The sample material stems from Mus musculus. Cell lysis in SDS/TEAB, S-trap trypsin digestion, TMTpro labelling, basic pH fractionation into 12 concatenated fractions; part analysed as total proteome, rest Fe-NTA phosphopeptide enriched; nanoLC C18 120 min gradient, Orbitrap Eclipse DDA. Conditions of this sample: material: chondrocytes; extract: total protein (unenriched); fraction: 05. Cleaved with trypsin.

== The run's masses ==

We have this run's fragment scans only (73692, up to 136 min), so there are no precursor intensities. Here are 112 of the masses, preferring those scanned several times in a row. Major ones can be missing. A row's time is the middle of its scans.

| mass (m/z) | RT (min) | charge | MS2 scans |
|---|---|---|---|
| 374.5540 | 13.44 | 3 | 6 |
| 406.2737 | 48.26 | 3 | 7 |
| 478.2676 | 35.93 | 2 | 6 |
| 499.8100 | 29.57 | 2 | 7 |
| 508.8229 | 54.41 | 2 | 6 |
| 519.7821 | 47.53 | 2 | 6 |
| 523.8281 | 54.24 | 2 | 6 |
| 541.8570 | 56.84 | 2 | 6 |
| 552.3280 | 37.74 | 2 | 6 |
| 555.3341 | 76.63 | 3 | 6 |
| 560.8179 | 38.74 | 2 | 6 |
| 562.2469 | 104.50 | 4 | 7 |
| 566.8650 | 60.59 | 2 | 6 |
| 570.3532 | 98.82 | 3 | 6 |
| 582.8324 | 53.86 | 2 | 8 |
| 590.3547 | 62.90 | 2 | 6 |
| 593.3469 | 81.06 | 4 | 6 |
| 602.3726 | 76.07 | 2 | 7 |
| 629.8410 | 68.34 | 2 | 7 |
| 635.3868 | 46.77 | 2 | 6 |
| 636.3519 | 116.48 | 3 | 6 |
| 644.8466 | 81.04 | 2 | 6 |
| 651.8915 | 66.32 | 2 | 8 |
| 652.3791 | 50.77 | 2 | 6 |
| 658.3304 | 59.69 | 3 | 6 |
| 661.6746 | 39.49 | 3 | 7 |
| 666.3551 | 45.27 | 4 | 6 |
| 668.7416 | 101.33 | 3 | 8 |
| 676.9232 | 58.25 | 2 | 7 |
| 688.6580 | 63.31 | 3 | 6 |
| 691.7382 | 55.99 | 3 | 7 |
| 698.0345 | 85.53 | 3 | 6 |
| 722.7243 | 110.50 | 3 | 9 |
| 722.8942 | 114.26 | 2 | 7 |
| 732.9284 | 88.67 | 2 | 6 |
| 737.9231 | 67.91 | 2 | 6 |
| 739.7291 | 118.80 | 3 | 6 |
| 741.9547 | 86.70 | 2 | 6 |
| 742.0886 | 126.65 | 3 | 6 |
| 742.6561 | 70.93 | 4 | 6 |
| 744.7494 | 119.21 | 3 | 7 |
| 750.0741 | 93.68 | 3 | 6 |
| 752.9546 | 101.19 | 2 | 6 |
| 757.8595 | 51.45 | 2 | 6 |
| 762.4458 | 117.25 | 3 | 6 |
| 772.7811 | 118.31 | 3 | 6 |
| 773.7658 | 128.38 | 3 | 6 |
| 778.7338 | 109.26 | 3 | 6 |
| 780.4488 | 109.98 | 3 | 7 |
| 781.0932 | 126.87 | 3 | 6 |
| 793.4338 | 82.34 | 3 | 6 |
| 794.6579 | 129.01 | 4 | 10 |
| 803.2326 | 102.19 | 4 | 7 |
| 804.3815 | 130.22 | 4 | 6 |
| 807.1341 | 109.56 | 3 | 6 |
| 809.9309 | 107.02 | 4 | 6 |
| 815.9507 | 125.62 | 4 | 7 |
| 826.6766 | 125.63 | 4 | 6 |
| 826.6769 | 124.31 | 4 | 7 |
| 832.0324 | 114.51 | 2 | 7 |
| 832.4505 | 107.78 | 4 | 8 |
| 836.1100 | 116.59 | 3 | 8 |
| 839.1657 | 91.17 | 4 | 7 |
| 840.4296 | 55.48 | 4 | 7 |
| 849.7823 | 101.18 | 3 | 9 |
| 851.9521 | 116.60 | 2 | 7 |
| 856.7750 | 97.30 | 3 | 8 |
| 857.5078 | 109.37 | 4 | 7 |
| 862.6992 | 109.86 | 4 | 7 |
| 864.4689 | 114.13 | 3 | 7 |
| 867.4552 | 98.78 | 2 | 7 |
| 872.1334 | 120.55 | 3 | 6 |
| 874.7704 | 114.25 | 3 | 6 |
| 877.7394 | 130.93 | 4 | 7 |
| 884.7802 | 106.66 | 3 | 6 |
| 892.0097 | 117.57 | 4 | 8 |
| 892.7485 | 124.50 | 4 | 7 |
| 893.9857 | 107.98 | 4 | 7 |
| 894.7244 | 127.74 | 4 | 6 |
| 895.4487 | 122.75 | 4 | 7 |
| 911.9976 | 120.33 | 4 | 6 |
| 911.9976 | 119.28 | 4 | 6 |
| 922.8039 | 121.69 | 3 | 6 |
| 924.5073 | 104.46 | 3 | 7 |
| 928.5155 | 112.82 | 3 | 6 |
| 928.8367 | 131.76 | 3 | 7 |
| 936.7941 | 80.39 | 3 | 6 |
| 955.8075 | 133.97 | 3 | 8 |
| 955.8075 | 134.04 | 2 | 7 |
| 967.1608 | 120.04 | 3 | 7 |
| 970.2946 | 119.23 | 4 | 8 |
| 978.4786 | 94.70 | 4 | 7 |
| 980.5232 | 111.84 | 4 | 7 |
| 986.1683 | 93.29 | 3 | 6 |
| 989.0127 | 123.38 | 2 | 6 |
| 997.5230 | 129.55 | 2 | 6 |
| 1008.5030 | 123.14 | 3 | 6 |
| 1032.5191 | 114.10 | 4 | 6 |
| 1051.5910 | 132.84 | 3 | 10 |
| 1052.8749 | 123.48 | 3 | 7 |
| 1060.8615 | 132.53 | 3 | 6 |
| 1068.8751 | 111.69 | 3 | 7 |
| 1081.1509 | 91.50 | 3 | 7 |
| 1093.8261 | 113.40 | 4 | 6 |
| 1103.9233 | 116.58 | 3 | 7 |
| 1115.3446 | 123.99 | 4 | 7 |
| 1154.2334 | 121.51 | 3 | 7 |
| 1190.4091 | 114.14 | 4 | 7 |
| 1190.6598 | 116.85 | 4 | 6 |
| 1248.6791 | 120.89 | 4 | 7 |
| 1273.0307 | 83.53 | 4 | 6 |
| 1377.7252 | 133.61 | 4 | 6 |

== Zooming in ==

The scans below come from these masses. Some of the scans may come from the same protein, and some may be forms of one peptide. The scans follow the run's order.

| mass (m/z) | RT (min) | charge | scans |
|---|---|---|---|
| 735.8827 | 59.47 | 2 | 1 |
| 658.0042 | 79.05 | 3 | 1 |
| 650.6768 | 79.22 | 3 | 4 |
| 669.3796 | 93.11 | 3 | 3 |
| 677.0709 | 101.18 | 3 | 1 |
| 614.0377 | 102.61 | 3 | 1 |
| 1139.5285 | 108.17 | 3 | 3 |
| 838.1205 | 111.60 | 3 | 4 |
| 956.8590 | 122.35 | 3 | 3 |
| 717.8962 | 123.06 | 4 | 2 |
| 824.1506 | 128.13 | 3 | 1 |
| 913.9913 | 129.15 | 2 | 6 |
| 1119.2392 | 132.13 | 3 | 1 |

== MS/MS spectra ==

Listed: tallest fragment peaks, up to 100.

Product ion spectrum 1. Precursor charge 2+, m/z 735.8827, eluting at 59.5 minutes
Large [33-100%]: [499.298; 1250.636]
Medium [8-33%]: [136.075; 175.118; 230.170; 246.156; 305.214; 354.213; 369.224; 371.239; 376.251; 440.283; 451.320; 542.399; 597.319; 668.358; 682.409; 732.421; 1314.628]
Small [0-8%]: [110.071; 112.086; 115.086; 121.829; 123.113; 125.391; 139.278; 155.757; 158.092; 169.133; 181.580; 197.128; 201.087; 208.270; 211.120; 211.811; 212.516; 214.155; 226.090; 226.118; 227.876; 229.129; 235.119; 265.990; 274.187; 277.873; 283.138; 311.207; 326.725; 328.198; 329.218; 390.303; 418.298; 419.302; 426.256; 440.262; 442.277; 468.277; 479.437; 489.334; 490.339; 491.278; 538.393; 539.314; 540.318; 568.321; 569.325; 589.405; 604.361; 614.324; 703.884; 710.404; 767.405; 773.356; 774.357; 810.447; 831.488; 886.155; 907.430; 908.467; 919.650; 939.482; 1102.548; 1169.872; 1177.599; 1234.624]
Interpretation: (+304.21)-YEIM(+15.99)DGAPVR (near certain)
Protein: Vacuolar protein sorting-associated protein 26B (Vps26b, Q8C0E2)
What each peak is: imm(R-NH3) 112.086; imm(Y) 136.075; y(1)-NH3 158.092; y(1) 175.118; int(GAP) 226.118; y(2) 274.187; tag ion 305.214; y(3)-NH3 354.213; y(3) 371.239; a(1) 440.283; y(4) 442.277; b(1) 468.277; y(5) 499.298; a(2) 569.325; b(2) 597.319; y(6) 614.324; a(3) 682.409; parent-CH4SO++ 703.884; b(3) 710.404; y(8)-CH4SO 810.447; b(5)-CH4SO 908.467; y(9)-CH4SO 939.482

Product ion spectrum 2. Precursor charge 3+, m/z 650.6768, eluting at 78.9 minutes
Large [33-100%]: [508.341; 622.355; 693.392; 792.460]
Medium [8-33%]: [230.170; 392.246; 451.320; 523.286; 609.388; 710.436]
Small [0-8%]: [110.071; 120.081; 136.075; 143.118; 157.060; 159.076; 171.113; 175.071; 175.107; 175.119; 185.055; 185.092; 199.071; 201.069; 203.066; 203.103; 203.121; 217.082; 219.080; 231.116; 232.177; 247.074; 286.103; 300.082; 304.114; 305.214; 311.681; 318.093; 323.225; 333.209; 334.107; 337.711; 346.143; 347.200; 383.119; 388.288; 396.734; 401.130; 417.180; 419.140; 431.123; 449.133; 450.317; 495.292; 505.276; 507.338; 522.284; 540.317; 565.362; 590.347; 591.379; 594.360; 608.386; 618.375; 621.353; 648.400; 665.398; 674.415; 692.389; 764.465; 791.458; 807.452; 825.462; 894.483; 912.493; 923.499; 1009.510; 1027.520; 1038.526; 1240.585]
Interpretation: (+304.21)-SMVAVMDSDTTGK(+304.21) (near certain)
Protein: Calpain small subunit 1 (Capns1, O88456)
What each peak is: int(VA-CO) 143.118; int(TG) 159.076; int(VA) 171.113; int(DS-CO) 175.071; int(TT-CO) 175.107; int(DS-H2O) 185.055; int(TT-H2O) 185.092; int(DT-H2O) 199.071; int(DS) 203.066; int(TT) 203.103; int(MV-CO) 203.121; int(DT) 217.082; int(MD-CO) 219.080; int(MV) 231.116; int(MD) 247.074; int(SDT-H2O) 286.103; int(DSD-H2O) 300.082; int(SDT) 304.114; tag ion 305.214; int(DSD) 318.093; int(MDS) 334.107; int(VMD) 346.143; b(1) 392.246; int(AVMD) 417.180; int(DSDT) 419.140; int(MDSD) 449.133; y(1) 451.320; a(2) 495.292; b(2)-H2O 505.276; y(2) 508.341; b(2) 523.286; y(3)-H2O 591.379; a(3) 594.360; y(3) 609.388; b(3) 622.355; a(4) 665.398; b(4) 693.392; y(4) 710.436; a(5) 764.465; b(5) 792.460; y(5)-H2O 807.452; y(5) 825.462; y(6)-H2O 894.483; y(6) 912.493; b(6) 923.499; y(7)-H2O 1009.510; y(7) 1027.520; b(7) 1038.526; b(9) 1240.585

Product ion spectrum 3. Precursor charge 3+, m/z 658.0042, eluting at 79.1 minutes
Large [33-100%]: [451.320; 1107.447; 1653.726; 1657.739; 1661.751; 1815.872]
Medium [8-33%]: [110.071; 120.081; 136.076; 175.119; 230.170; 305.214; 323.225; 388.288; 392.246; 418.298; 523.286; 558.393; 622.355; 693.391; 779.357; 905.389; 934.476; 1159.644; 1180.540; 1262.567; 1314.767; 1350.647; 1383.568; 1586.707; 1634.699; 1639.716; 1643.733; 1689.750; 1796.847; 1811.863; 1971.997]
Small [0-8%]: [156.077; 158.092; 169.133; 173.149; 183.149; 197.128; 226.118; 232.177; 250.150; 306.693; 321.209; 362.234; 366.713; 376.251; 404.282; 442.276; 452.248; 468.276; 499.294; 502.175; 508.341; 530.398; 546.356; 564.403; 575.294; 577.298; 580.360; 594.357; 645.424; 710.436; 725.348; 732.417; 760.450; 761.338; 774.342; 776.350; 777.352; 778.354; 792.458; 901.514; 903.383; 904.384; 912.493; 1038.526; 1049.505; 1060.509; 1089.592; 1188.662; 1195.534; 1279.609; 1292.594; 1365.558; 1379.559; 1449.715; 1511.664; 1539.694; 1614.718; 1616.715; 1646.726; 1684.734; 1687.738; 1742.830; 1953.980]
Interpretation: (+304.21)-SMVAVMDSDTTGK(+304.21) and a sodium ion in place of a proton (+21.982 Da), position not fixed by the fragments (toss-up)
Protein: Calpain small subunit 1 (Capns1, O88456), if the peptide is right
What each peak is: tag ion 305.214; b(1) 392.246; y(1) 451.320; y(2) 508.341; b(2) 523.286; a(3) 594.357; b(3) 622.355; b(4) 693.391; y(4) 710.436; b(5) 792.458; y(6) 934.476; b(7) 1038.526; y(7) 1049.505; y(8) 1180.540; b(9) 1262.567; y(9) 1279.609; y(10) 1350.647; y(11) 1449.715; parent 1971.997

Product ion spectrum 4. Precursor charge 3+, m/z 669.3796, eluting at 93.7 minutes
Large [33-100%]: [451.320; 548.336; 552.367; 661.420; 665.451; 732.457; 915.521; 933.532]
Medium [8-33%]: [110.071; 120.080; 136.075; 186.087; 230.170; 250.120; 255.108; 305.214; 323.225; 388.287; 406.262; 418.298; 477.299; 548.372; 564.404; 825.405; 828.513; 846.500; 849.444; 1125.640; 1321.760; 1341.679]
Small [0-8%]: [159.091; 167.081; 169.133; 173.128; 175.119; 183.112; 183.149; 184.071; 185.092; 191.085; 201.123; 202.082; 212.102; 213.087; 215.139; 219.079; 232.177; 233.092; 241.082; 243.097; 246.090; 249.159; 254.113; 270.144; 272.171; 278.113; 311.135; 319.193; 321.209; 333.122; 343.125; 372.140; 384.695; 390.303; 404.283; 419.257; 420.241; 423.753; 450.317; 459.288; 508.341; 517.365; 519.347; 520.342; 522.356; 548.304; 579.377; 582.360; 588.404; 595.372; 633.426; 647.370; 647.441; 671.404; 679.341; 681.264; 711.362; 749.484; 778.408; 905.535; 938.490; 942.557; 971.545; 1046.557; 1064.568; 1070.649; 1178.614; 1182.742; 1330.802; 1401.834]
Interpretation: (+304.21)-TAAIANSMNYLTK(+304.21) (near certain)
Protein: UDP-glucose:glycoprotein glucosyltransferase 1 (Uggt1, Q6P5E4)
What each peak is: imm(Y) 136.075; int(NS-H2O) 184.071; int(AN) 186.087; int(SM-CO) 191.085; int(NS) 202.082; int(LT) 215.139; int(SM) 219.079; int(MN) 246.090; int(NY-CO) 250.120; int(NY) 278.113; tag ion 305.214; int(NSM) 333.122; b(1) 406.262; y(1) 451.320; b(2)-H2O 459.288; b(2) 477.299; a(3) 520.342; b(3) 548.336; y(2) 552.367; a(4) 633.426; y(3)-H2O 647.441; b(4) 661.420; y(3) 665.451; b(5) 732.457; y(4) 828.513; b(6) 846.500; a(7) 905.535; b(7)-H2O 915.521; b(7) 933.532; y(5) 942.557; b(8)-H2O 1046.557; b(8) 1064.568; b(9) 1178.614; b(10) 1341.679

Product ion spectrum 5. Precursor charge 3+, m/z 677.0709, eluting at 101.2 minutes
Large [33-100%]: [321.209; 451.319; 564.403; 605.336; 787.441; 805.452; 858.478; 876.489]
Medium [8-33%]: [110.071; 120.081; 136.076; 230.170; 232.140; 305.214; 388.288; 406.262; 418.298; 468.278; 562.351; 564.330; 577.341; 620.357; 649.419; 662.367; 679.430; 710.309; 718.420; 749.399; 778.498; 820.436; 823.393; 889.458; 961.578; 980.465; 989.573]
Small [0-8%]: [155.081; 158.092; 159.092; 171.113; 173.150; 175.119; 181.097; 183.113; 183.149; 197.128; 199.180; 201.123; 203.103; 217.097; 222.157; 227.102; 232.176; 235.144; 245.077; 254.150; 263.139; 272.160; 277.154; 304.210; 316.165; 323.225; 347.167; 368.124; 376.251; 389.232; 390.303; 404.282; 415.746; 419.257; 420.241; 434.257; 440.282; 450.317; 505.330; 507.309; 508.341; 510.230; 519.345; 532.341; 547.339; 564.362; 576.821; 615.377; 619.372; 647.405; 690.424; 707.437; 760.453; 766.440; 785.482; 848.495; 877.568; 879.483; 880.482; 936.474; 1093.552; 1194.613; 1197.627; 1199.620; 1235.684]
Interpretation: (+304.21)-YHISALYVVDLK(+304.21) (near certain)
Protein: UDP-glucose:glycoprotein glucosyltransferase 1 (Uggt1, Q6P5E4)
What each peak is: imm(H) 110.071; imm(Y) 136.076; int(IS-H2O) 183.113; int(IS) 201.123; int(YV-CO) 235.144; int(ISA-H2O) 254.150; int(YV) 263.139; int(ISA) 272.160; int(LY) 277.154; tag ion 305.214; a(1) 440.282; y(1) 451.319; b(1) 468.278; y(2) 564.403; b(7)++ 576.821; a(2) 577.341; b(2) 605.336; y(3) 679.430; a(3) 690.424; b(3) 718.420; y(4) 778.498; b(4)-H2O 787.441; b(4) 805.452; a(5) 848.495; b(5)-H2O 858.478; b(5) 876.489; y(5) 877.568; a(6) 961.578; b(6) 989.573

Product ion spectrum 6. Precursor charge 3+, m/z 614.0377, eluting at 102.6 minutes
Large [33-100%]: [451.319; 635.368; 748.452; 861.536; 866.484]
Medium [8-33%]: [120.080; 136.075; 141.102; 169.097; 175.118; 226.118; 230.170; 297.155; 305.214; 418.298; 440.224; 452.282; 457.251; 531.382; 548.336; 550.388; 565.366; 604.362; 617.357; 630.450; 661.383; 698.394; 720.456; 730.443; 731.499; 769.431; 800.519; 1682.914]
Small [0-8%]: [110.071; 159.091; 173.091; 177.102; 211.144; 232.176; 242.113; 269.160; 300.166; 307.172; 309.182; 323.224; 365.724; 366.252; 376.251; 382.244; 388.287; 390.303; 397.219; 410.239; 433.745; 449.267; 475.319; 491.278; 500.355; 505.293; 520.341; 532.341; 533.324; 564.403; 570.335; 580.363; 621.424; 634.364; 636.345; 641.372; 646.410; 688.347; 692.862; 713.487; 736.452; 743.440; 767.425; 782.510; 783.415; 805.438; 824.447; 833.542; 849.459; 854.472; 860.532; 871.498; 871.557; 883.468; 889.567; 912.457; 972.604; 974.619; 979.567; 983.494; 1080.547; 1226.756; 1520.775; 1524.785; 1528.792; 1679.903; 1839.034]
Interpretation: (+304.21)-SGVSLLIPAGAIPQGR (near certain)
Protein: Netrin receptor UNC5C (Unc5c, O08747)
What each peak is: int(PA-CO) 141.102; int(PA) 169.097; y(1) 175.118; int(IP) 211.144; int(PQ) 226.118; int(PAGA) 297.155; tag ion 305.214; int(AIPQ) 410.239; y(9)++ 433.745; y(4)-NH3 440.224; b(2) 449.267; y(4) 457.251; a(3) 520.341; b(3) 548.336; y(5) 570.335; b(4)-H2O 617.357; b(4) 635.368; y(6) 641.372; y(7) 698.394; a(5) 720.456; b(5)-H2O 730.443; b(5) 748.452; y(8) 769.431; a(6) 833.542; y(9)-NH3 849.459; b(6) 861.536; y(9) 866.484; b(7) 974.619; y(10) 979.567

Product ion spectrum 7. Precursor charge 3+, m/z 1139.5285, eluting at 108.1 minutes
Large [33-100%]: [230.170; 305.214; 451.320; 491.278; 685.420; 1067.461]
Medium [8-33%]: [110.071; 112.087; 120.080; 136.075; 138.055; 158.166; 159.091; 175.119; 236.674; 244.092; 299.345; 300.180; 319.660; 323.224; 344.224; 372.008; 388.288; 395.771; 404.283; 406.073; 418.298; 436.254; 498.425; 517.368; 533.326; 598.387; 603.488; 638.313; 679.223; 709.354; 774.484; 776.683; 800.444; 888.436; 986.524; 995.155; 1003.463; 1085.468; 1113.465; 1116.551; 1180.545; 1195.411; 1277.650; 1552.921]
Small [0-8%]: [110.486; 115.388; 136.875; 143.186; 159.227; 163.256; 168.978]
Interpretation: (+304.21)-ADM(+15.99)ANEDLLSDGTNENESGFWDSFK(+304.21) (very likely)
Protein: UDP-glucose:glycoprotein glucosyltransferase 1 (Uggt1, Q6P5E4)
What each peak is: imm(F) 120.080; imm(W) 159.091; int(NE) 244.092; tag ion 305.214; y(1) 451.320; b(2) 491.278; y(2) 598.387; b(3) 638.313; y(3) 685.420; b(4) 709.354; y(4) 800.444; b(6)-CH4SO 888.436; y(5) 986.524; b(7)-CH4SO 1003.463; b(7) 1067.461; b(8)-CH4SO 1116.551; b(8) 1180.545; y(8) 1277.650

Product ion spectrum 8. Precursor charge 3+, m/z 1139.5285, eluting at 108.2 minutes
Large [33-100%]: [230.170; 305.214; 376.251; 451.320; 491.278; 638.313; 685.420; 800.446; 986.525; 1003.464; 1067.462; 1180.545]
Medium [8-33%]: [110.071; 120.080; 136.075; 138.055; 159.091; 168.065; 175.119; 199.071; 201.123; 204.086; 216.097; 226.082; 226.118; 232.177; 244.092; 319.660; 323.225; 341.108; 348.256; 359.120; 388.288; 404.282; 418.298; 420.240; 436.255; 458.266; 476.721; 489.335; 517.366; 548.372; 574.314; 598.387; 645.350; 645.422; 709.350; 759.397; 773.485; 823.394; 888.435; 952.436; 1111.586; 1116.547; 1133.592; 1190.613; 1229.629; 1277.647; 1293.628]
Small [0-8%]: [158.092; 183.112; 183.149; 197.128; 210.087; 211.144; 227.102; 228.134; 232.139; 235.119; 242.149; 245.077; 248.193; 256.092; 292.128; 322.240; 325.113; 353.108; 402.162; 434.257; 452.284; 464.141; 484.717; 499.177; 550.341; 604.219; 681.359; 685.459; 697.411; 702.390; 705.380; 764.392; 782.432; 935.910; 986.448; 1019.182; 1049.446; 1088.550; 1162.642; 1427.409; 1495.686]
Same precursor as scan 7 and at about the same time. Recurring here: that scan's b(7), b(8), y(1), y(2), y(3), y(4), y(5) and y(8).
Interpretation: (+304.21)-ADM(+15.99)ANEDLLSDGTNENESGFWDSFK(+304.21) (near certain)
Protein: UDP-glucose:glycoprotein glucosyltransferase 1 (Uggt1, Q6P5E4)
What each peak is: imm(F) 120.080; imm(W) 159.091; int(LS-H2O) 183.112; int(LS) 201.123; int(TN) 216.097; int(NE-H2O) 226.082; int(NE) 244.092; int(ED) 245.077; int(SGF) 292.128; tag ion 305.214; int(NED-H2O) 341.108; a(1) 348.256; int(NED) 359.120; b(1) 376.251; int(GTNE) 402.162; y(1) 451.320; b(2) 491.278; b(3)-CH4SO 574.314; y(2) 598.387; b(3) 638.313; b(4)-CH4SO 645.350; a(4) 681.359; y(3) 685.420; b(4) 709.350; b(5)-CH4SO 759.397; y(4)-H2O 782.432; y(4) 800.446; b(5) 823.394; b(6)-CH4SO 888.435; b(6) 952.436; y(5) 986.525; b(7)-CH4SO 1003.464; b(7)-H2O 1049.446; b(7) 1067.462; b(8)-CH4SO 1116.547; y(6) 1133.592; b(8) 1180.545; y(7) 1190.613; b(9)-CH4SO 1229.629; y(8) 1277.647; b(9) 1293.628; b(11) 1495.686

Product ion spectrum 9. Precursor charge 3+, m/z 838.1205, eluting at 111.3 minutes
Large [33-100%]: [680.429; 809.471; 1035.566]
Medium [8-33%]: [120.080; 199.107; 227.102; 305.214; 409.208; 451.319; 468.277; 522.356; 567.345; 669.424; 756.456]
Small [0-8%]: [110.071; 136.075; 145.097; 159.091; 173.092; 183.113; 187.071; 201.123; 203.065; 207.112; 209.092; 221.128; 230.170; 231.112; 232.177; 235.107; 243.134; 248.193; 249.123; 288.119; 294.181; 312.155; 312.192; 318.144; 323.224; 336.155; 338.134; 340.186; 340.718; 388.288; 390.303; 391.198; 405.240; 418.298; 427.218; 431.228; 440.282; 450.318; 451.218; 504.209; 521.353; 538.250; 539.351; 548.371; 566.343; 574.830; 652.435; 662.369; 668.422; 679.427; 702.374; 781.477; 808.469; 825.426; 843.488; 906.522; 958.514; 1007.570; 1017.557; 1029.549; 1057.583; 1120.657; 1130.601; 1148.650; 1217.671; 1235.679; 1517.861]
Interpretation: (+304.21)-YVLEPEISFTADSSFAK(+304.21) (near certain)
Protein: UDP-glucose:glycoprotein glucosyltransferase 1 (Uggt1, Q6P5E4)
What each peak is: imm(F) 120.080; imm(Y) 136.075; int(TA-CO) 145.097; int(TA) 173.092; int(IS-H2O) 183.113; int(AD) 187.071; int(EP-CO) 199.107; int(IS) 201.123; int(DS) 203.065; int(SF-CO) 207.112; int(EP-H2O) 209.092; int(FT-CO) 221.128; int(EP) 227.102; int(FT-H2O) 231.112; int(SF) 235.107; int(LE) 243.134; int(FT) 249.123; int(TAD) 288.119; tag ion 305.214; int(SFT-H2O) 318.144; int(SFT) 336.155; int(LEP) 340.186; int(PEIS) 427.218; a(1) 440.282; y(1) 451.319; b(1) 468.277; y(2) 522.356; a(2) 539.351; b(2) 567.345; a(3) 652.435; y(3) 669.424; b(3) 680.429; y(4) 756.456; a(4) 781.477; b(4) 809.471; y(5) 843.488; b(5) 906.522; y(6) 958.514; a(6) 1007.570; b(6)-H2O 1017.557; y(7) 1029.549; b(6) 1035.566; a(7) 1120.657; y(8) 1130.601; b(7) 1148.650; b(8)-H2O 1217.671; b(8) 1235.679

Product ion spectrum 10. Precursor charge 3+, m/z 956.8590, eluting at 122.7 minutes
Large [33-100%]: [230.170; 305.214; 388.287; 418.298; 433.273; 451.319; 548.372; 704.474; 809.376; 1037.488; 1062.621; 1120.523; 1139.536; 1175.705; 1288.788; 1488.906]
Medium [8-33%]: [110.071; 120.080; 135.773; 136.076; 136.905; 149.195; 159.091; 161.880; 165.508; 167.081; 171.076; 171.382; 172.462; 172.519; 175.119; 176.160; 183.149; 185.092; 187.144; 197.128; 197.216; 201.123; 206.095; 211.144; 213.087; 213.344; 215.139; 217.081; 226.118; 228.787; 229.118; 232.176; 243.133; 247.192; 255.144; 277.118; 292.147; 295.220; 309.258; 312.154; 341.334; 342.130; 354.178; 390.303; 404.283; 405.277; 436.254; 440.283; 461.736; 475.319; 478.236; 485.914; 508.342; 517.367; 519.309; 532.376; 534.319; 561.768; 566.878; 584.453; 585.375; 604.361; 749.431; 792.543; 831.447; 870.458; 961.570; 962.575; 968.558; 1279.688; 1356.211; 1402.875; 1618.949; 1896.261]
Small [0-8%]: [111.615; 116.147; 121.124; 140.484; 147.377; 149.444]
Interpretation: (+304.21)-QTC(+57.02)DLDTLESLLLTAADRPK(+304.21) (near certain)
Protein: UDP-glucose:glycoprotein glucosyltransferase 1 (Uggt1, Q6P5E4)
What each peak is: tag ion 305.214; a(1) 405.277; b(1) 433.273; y(1) 451.319; b(2) 534.319; y(2) 548.372; y(3) 704.474; b(4) 809.376; y(6) 961.570; b(6) 1037.488; y(7) 1062.621; b(7)-H2O 1120.523; y(8) 1175.705; y(9) 1288.788; y(11) 1488.906

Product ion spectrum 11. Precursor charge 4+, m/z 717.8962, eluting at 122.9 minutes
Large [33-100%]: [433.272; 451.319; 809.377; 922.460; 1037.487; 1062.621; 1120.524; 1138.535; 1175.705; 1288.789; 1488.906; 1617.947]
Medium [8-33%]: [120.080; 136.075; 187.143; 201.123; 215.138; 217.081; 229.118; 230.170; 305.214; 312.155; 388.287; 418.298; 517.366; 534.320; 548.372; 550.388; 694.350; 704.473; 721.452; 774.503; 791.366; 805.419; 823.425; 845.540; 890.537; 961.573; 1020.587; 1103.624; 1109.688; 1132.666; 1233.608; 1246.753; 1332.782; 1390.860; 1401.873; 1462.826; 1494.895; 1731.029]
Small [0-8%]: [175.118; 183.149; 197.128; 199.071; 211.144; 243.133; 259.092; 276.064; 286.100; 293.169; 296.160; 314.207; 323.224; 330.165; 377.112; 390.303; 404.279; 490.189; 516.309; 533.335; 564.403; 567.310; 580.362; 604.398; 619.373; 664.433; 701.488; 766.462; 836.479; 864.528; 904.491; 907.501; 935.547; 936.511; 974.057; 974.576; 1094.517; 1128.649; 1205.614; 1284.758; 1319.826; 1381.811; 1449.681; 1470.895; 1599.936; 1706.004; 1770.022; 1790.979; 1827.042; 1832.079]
The same neutral mass as scan 10, at another charge and at about the same time. Recurring here: that scan's y(1), y(2), y(3), y(6), y(7), y(8), y(9) and y(11).
Interpretation: (+304.21)-QTC(+57.02)DLDTLESLLLTAADRPK(+304.21) (near certain)
Protein: UDP-glucose:glycoprotein glucosyltransferase 1 (Uggt1, Q6P5E4)
What each peak is: int(TL-CO) 187.143; int(TL-H2O) 197.128; int(DT-H2O) 199.071; int(SL) 201.123; int(TL) 215.138; int(DT) 217.081; int(DL) 229.118; int(LE) 243.133; int(C(+57.02)D) 276.064; tag ion 305.214; int(LDT-H2O) 312.155; int(SLL) 314.207; int(LDT) 330.165; int(TC(+57.02)D) 377.112; b(1) 433.272; y(1) 451.319; b(2)-H2O 516.309; b(2) 534.320; y(2) 548.372; b(3) 694.350; y(3) 704.473; b(4)-H2O 791.366; b(4) 809.377; y(5) 890.537; b(5) 922.460; y(6) 961.573; y(15)++ 974.057; b(6) 1037.487; y(7) 1062.621; b(7)-H2O 1120.524; b(7) 1138.535; y(8) 1175.705; b(8)-H2O 1233.608; y(9) 1288.789; y(10) 1401.873; b(10)-H2O 1449.681; y(11)-H2O 1470.895; y(11) 1488.906; y(12)-H2O 1599.936; y(12) 1617.947; y(13) 1731.029; y(14) 1832.079

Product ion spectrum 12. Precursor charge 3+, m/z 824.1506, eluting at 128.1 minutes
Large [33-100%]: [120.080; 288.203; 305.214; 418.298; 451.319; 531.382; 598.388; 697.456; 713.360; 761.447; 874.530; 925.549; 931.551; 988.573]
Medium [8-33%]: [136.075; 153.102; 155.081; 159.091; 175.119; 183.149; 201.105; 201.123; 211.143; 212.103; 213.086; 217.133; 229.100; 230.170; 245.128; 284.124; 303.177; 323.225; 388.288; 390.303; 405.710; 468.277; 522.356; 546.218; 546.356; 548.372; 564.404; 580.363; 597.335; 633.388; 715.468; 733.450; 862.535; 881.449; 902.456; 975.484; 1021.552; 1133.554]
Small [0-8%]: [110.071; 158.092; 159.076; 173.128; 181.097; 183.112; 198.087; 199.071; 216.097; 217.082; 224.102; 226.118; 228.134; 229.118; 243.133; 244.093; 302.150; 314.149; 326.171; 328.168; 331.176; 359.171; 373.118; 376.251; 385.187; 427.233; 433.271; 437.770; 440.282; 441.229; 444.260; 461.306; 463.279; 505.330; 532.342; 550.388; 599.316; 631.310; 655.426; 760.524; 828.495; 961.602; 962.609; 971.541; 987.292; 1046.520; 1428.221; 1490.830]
Interpretation: (+304.21)-IQSQIGGPFLSLPMVFK(+304.21) (near certain)
Protein: Mitochondrial nicotinamide adenine dinucleotide transporter SLC25A51 (Slc25a51, Q5HZI9)
What each peak is: imm(F) 120.080; int(GP) 155.081; int(LS-CO) 173.128; int(LS-H2O) 183.112; int(LP-CO) 183.149; int(QS-H2O) 198.087; int(PM-CO) 201.105; int(LS) 201.123; int(LP) 211.143; int(GGP) 212.103; int(QS) 216.097; int(PF-CO) 217.133; int(IGG) 228.134; int(PM) 229.100; int(PF) 245.128; int(GPF) 302.150; tag ion 305.214; int(PMV) 328.168; int(GGPF) 359.171; a(1) 390.303; b(1) 418.298; y(1) 451.319; y(5)++ 463.279; b(2) 546.356; y(2) 598.388; b(3) 633.388; y(3) 697.456; a(4) 733.450; b(4) 761.447; y(4) 828.495; b(5) 874.530; y(5) 925.549; b(6) 931.551; b(7)-NH3 971.541; b(7) 988.573

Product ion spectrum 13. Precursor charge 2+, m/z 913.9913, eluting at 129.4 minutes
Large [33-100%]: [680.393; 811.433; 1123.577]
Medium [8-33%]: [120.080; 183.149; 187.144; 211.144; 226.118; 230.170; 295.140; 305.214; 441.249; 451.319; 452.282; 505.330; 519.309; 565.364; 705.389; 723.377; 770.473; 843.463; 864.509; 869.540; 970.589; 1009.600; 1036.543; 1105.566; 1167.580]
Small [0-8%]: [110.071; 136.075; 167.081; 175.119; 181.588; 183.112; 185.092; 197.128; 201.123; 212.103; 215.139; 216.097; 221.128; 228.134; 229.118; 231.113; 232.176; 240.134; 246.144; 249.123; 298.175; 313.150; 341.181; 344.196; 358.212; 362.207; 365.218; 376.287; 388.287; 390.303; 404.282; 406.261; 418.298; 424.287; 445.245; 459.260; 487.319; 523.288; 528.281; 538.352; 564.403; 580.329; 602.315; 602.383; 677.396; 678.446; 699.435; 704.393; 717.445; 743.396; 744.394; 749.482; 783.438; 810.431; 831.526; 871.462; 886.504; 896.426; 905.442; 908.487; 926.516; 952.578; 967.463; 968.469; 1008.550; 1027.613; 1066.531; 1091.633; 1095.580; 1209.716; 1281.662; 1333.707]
Interpretation: (+304.21)-FLDMPQSPLFTLN (near certain)
Protein: UDP-glucose:glycoprotein glucosyltransferase 1 (Uggt1, Q6P5E4)
What each peak is: imm(F) 120.080; y(2)-H2O 228.134; y(2)-NH3 229.118; y(2) 246.144; int(PQS-H2O) 295.140; int(SPL) 298.175; tag ion 305.214; int(PQS) 313.150; int(LFT-H2O) 344.196; int(PLF) 358.212; int(LFT) 362.207; a(1) 424.287; int(SPLF) 445.245; b(1) 452.282; int(PLFT) 459.260; int(PQSPL) 523.288; b(2) 565.364; b(3) 680.393; y(6) 704.393; a(4) 783.438; b(4) 811.433; b(5) 908.487; a(6) 1008.550; b(6) 1036.543; a(7) 1095.580; b(7)-H2O 1105.566; b(7) 1123.577; b(9) 1333.707

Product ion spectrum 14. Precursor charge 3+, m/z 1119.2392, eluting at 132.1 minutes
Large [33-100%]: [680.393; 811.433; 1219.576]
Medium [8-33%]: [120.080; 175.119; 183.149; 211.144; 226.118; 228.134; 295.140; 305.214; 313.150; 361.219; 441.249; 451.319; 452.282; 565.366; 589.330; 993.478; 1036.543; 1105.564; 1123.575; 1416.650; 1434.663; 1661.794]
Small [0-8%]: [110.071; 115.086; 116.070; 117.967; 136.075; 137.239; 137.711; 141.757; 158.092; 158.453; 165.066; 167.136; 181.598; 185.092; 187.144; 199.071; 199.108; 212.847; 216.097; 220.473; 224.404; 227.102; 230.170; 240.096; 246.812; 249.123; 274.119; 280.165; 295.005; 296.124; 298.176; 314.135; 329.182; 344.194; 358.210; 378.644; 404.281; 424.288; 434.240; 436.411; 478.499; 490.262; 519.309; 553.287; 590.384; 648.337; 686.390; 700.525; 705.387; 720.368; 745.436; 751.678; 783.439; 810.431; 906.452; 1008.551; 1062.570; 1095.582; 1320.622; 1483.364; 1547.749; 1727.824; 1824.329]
Against scan 13, this peptide measures about 1528.73 Da heavier. Recurring here: scan 13's b(1), b(2), b(3), b(4), b(6) and b(7).
Interpretation: (+304.21)-FLDMPQSPLFTLNLNTPESWMVESVR (near certain)
Protein: UDP-glucose:glycoprotein glucosyltransferase 1 (Uggt1, Q6P5E4)
What each peak is: imm(F) 120.080; y(1)-NH3 158.092; y(1) 175.119; int(PL-CO) 183.149; int(SP) 185.092; int(TP) 199.108; int(PL) 211.144; int(QS) 216.097; int(PQ) 226.118; int(PE) 227.102; int(LN) 228.134; int(FT) 249.123; int(SW) 274.119; int(SPL-H2O) 280.165; int(PQS-H2O) 295.140; int(PES-H2O) 296.124; int(SPL) 298.176; tag ion 305.214; int(PQS) 313.150; int(PES) 314.135; int(TLN) 329.182; y(3)-NH3 344.194; int(PLF) 358.210; y(3) 361.219; a(1) 424.288; b(1) 452.282; y(4) 490.262; b(2) 565.366; y(5) 589.330; b(3) 680.393; int(PLFTLN) 686.390; y(6) 720.368; a(4) 783.439; b(4) 811.433; y(7) 906.452; y(8) 993.478; a(6) 1008.551; b(6) 1036.543; a(7) 1095.582; b(7)-H2O 1105.564; b(7) 1123.575; y(10) 1219.576; y(11) 1320.622; y(12)-H2O 1416.650; y(12) 1434.663; y(13) 1547.749; y(14) 1661.794

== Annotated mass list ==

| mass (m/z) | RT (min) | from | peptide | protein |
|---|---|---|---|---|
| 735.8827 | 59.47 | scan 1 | (+304.21)-YEIM(+15.99)DGAPVR | Vps26b |
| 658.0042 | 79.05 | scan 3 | (+304.21)-SMVAVMDSDTTGK(+304.21) with a sodium ion in place of a proton (+21.982 Da) (unlocalised) (only a guess) | Capns1, if the peptide is right |
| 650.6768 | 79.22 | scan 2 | (+304.21)-SMVAVMDSDTTGK(+304.21) | Capns1 |
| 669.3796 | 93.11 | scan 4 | (+304.21)-TAAIANSMNYLTK(+304.21) | Uggt1 |
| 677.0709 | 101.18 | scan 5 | (+304.21)-YHISALYVVDLK(+304.21) | Uggt1 |
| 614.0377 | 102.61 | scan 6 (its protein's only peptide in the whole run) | (+304.21)-SGVSLLIPAGAIPQGR | Unc5c (rests on one peptide) |
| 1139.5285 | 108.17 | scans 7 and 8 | (+304.21)-ADM(+15.99)ANEDLLSDGTNENESGFWDSFK(+304.21) | Uggt1 |
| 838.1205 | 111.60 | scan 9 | (+304.21)-YVLEPEISFTADSSFAK(+304.21) | Uggt1 |
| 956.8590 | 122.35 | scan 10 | (+304.21)-QTC(+57.02)DLDTLESLLLTAADRPK(+304.21) | Uggt1 |
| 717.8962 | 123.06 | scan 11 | (+304.21)-QTC(+57.02)DLDTLESLLLTAADRPK(+304.21) | Uggt1 |
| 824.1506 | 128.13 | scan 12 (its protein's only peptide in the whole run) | (+304.21)-IQSQIGGPFLSLPMVFK(+304.21) | Slc25a51 (rests on one peptide) |
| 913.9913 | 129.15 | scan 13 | (+304.21)-FLDMPQSPLFTLN | Uggt1 |
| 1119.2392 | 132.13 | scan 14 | (+304.21)-FLDMPQSPLFTLNLNTPESWMVESVR | Uggt1 |

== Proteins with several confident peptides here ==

- Scans 4, 5, 7, 8, 9, 10, 11, 13 and 14: 7 peptides of UDP-glucose:glycoprotein glucosyltransferase 1 (Uggt1, Q6P5E4). These scans cover residues 157-176, 732-744, 1039-1055, 1061-1086, 1213-1237 and 1412-1423 of its 1551 residues.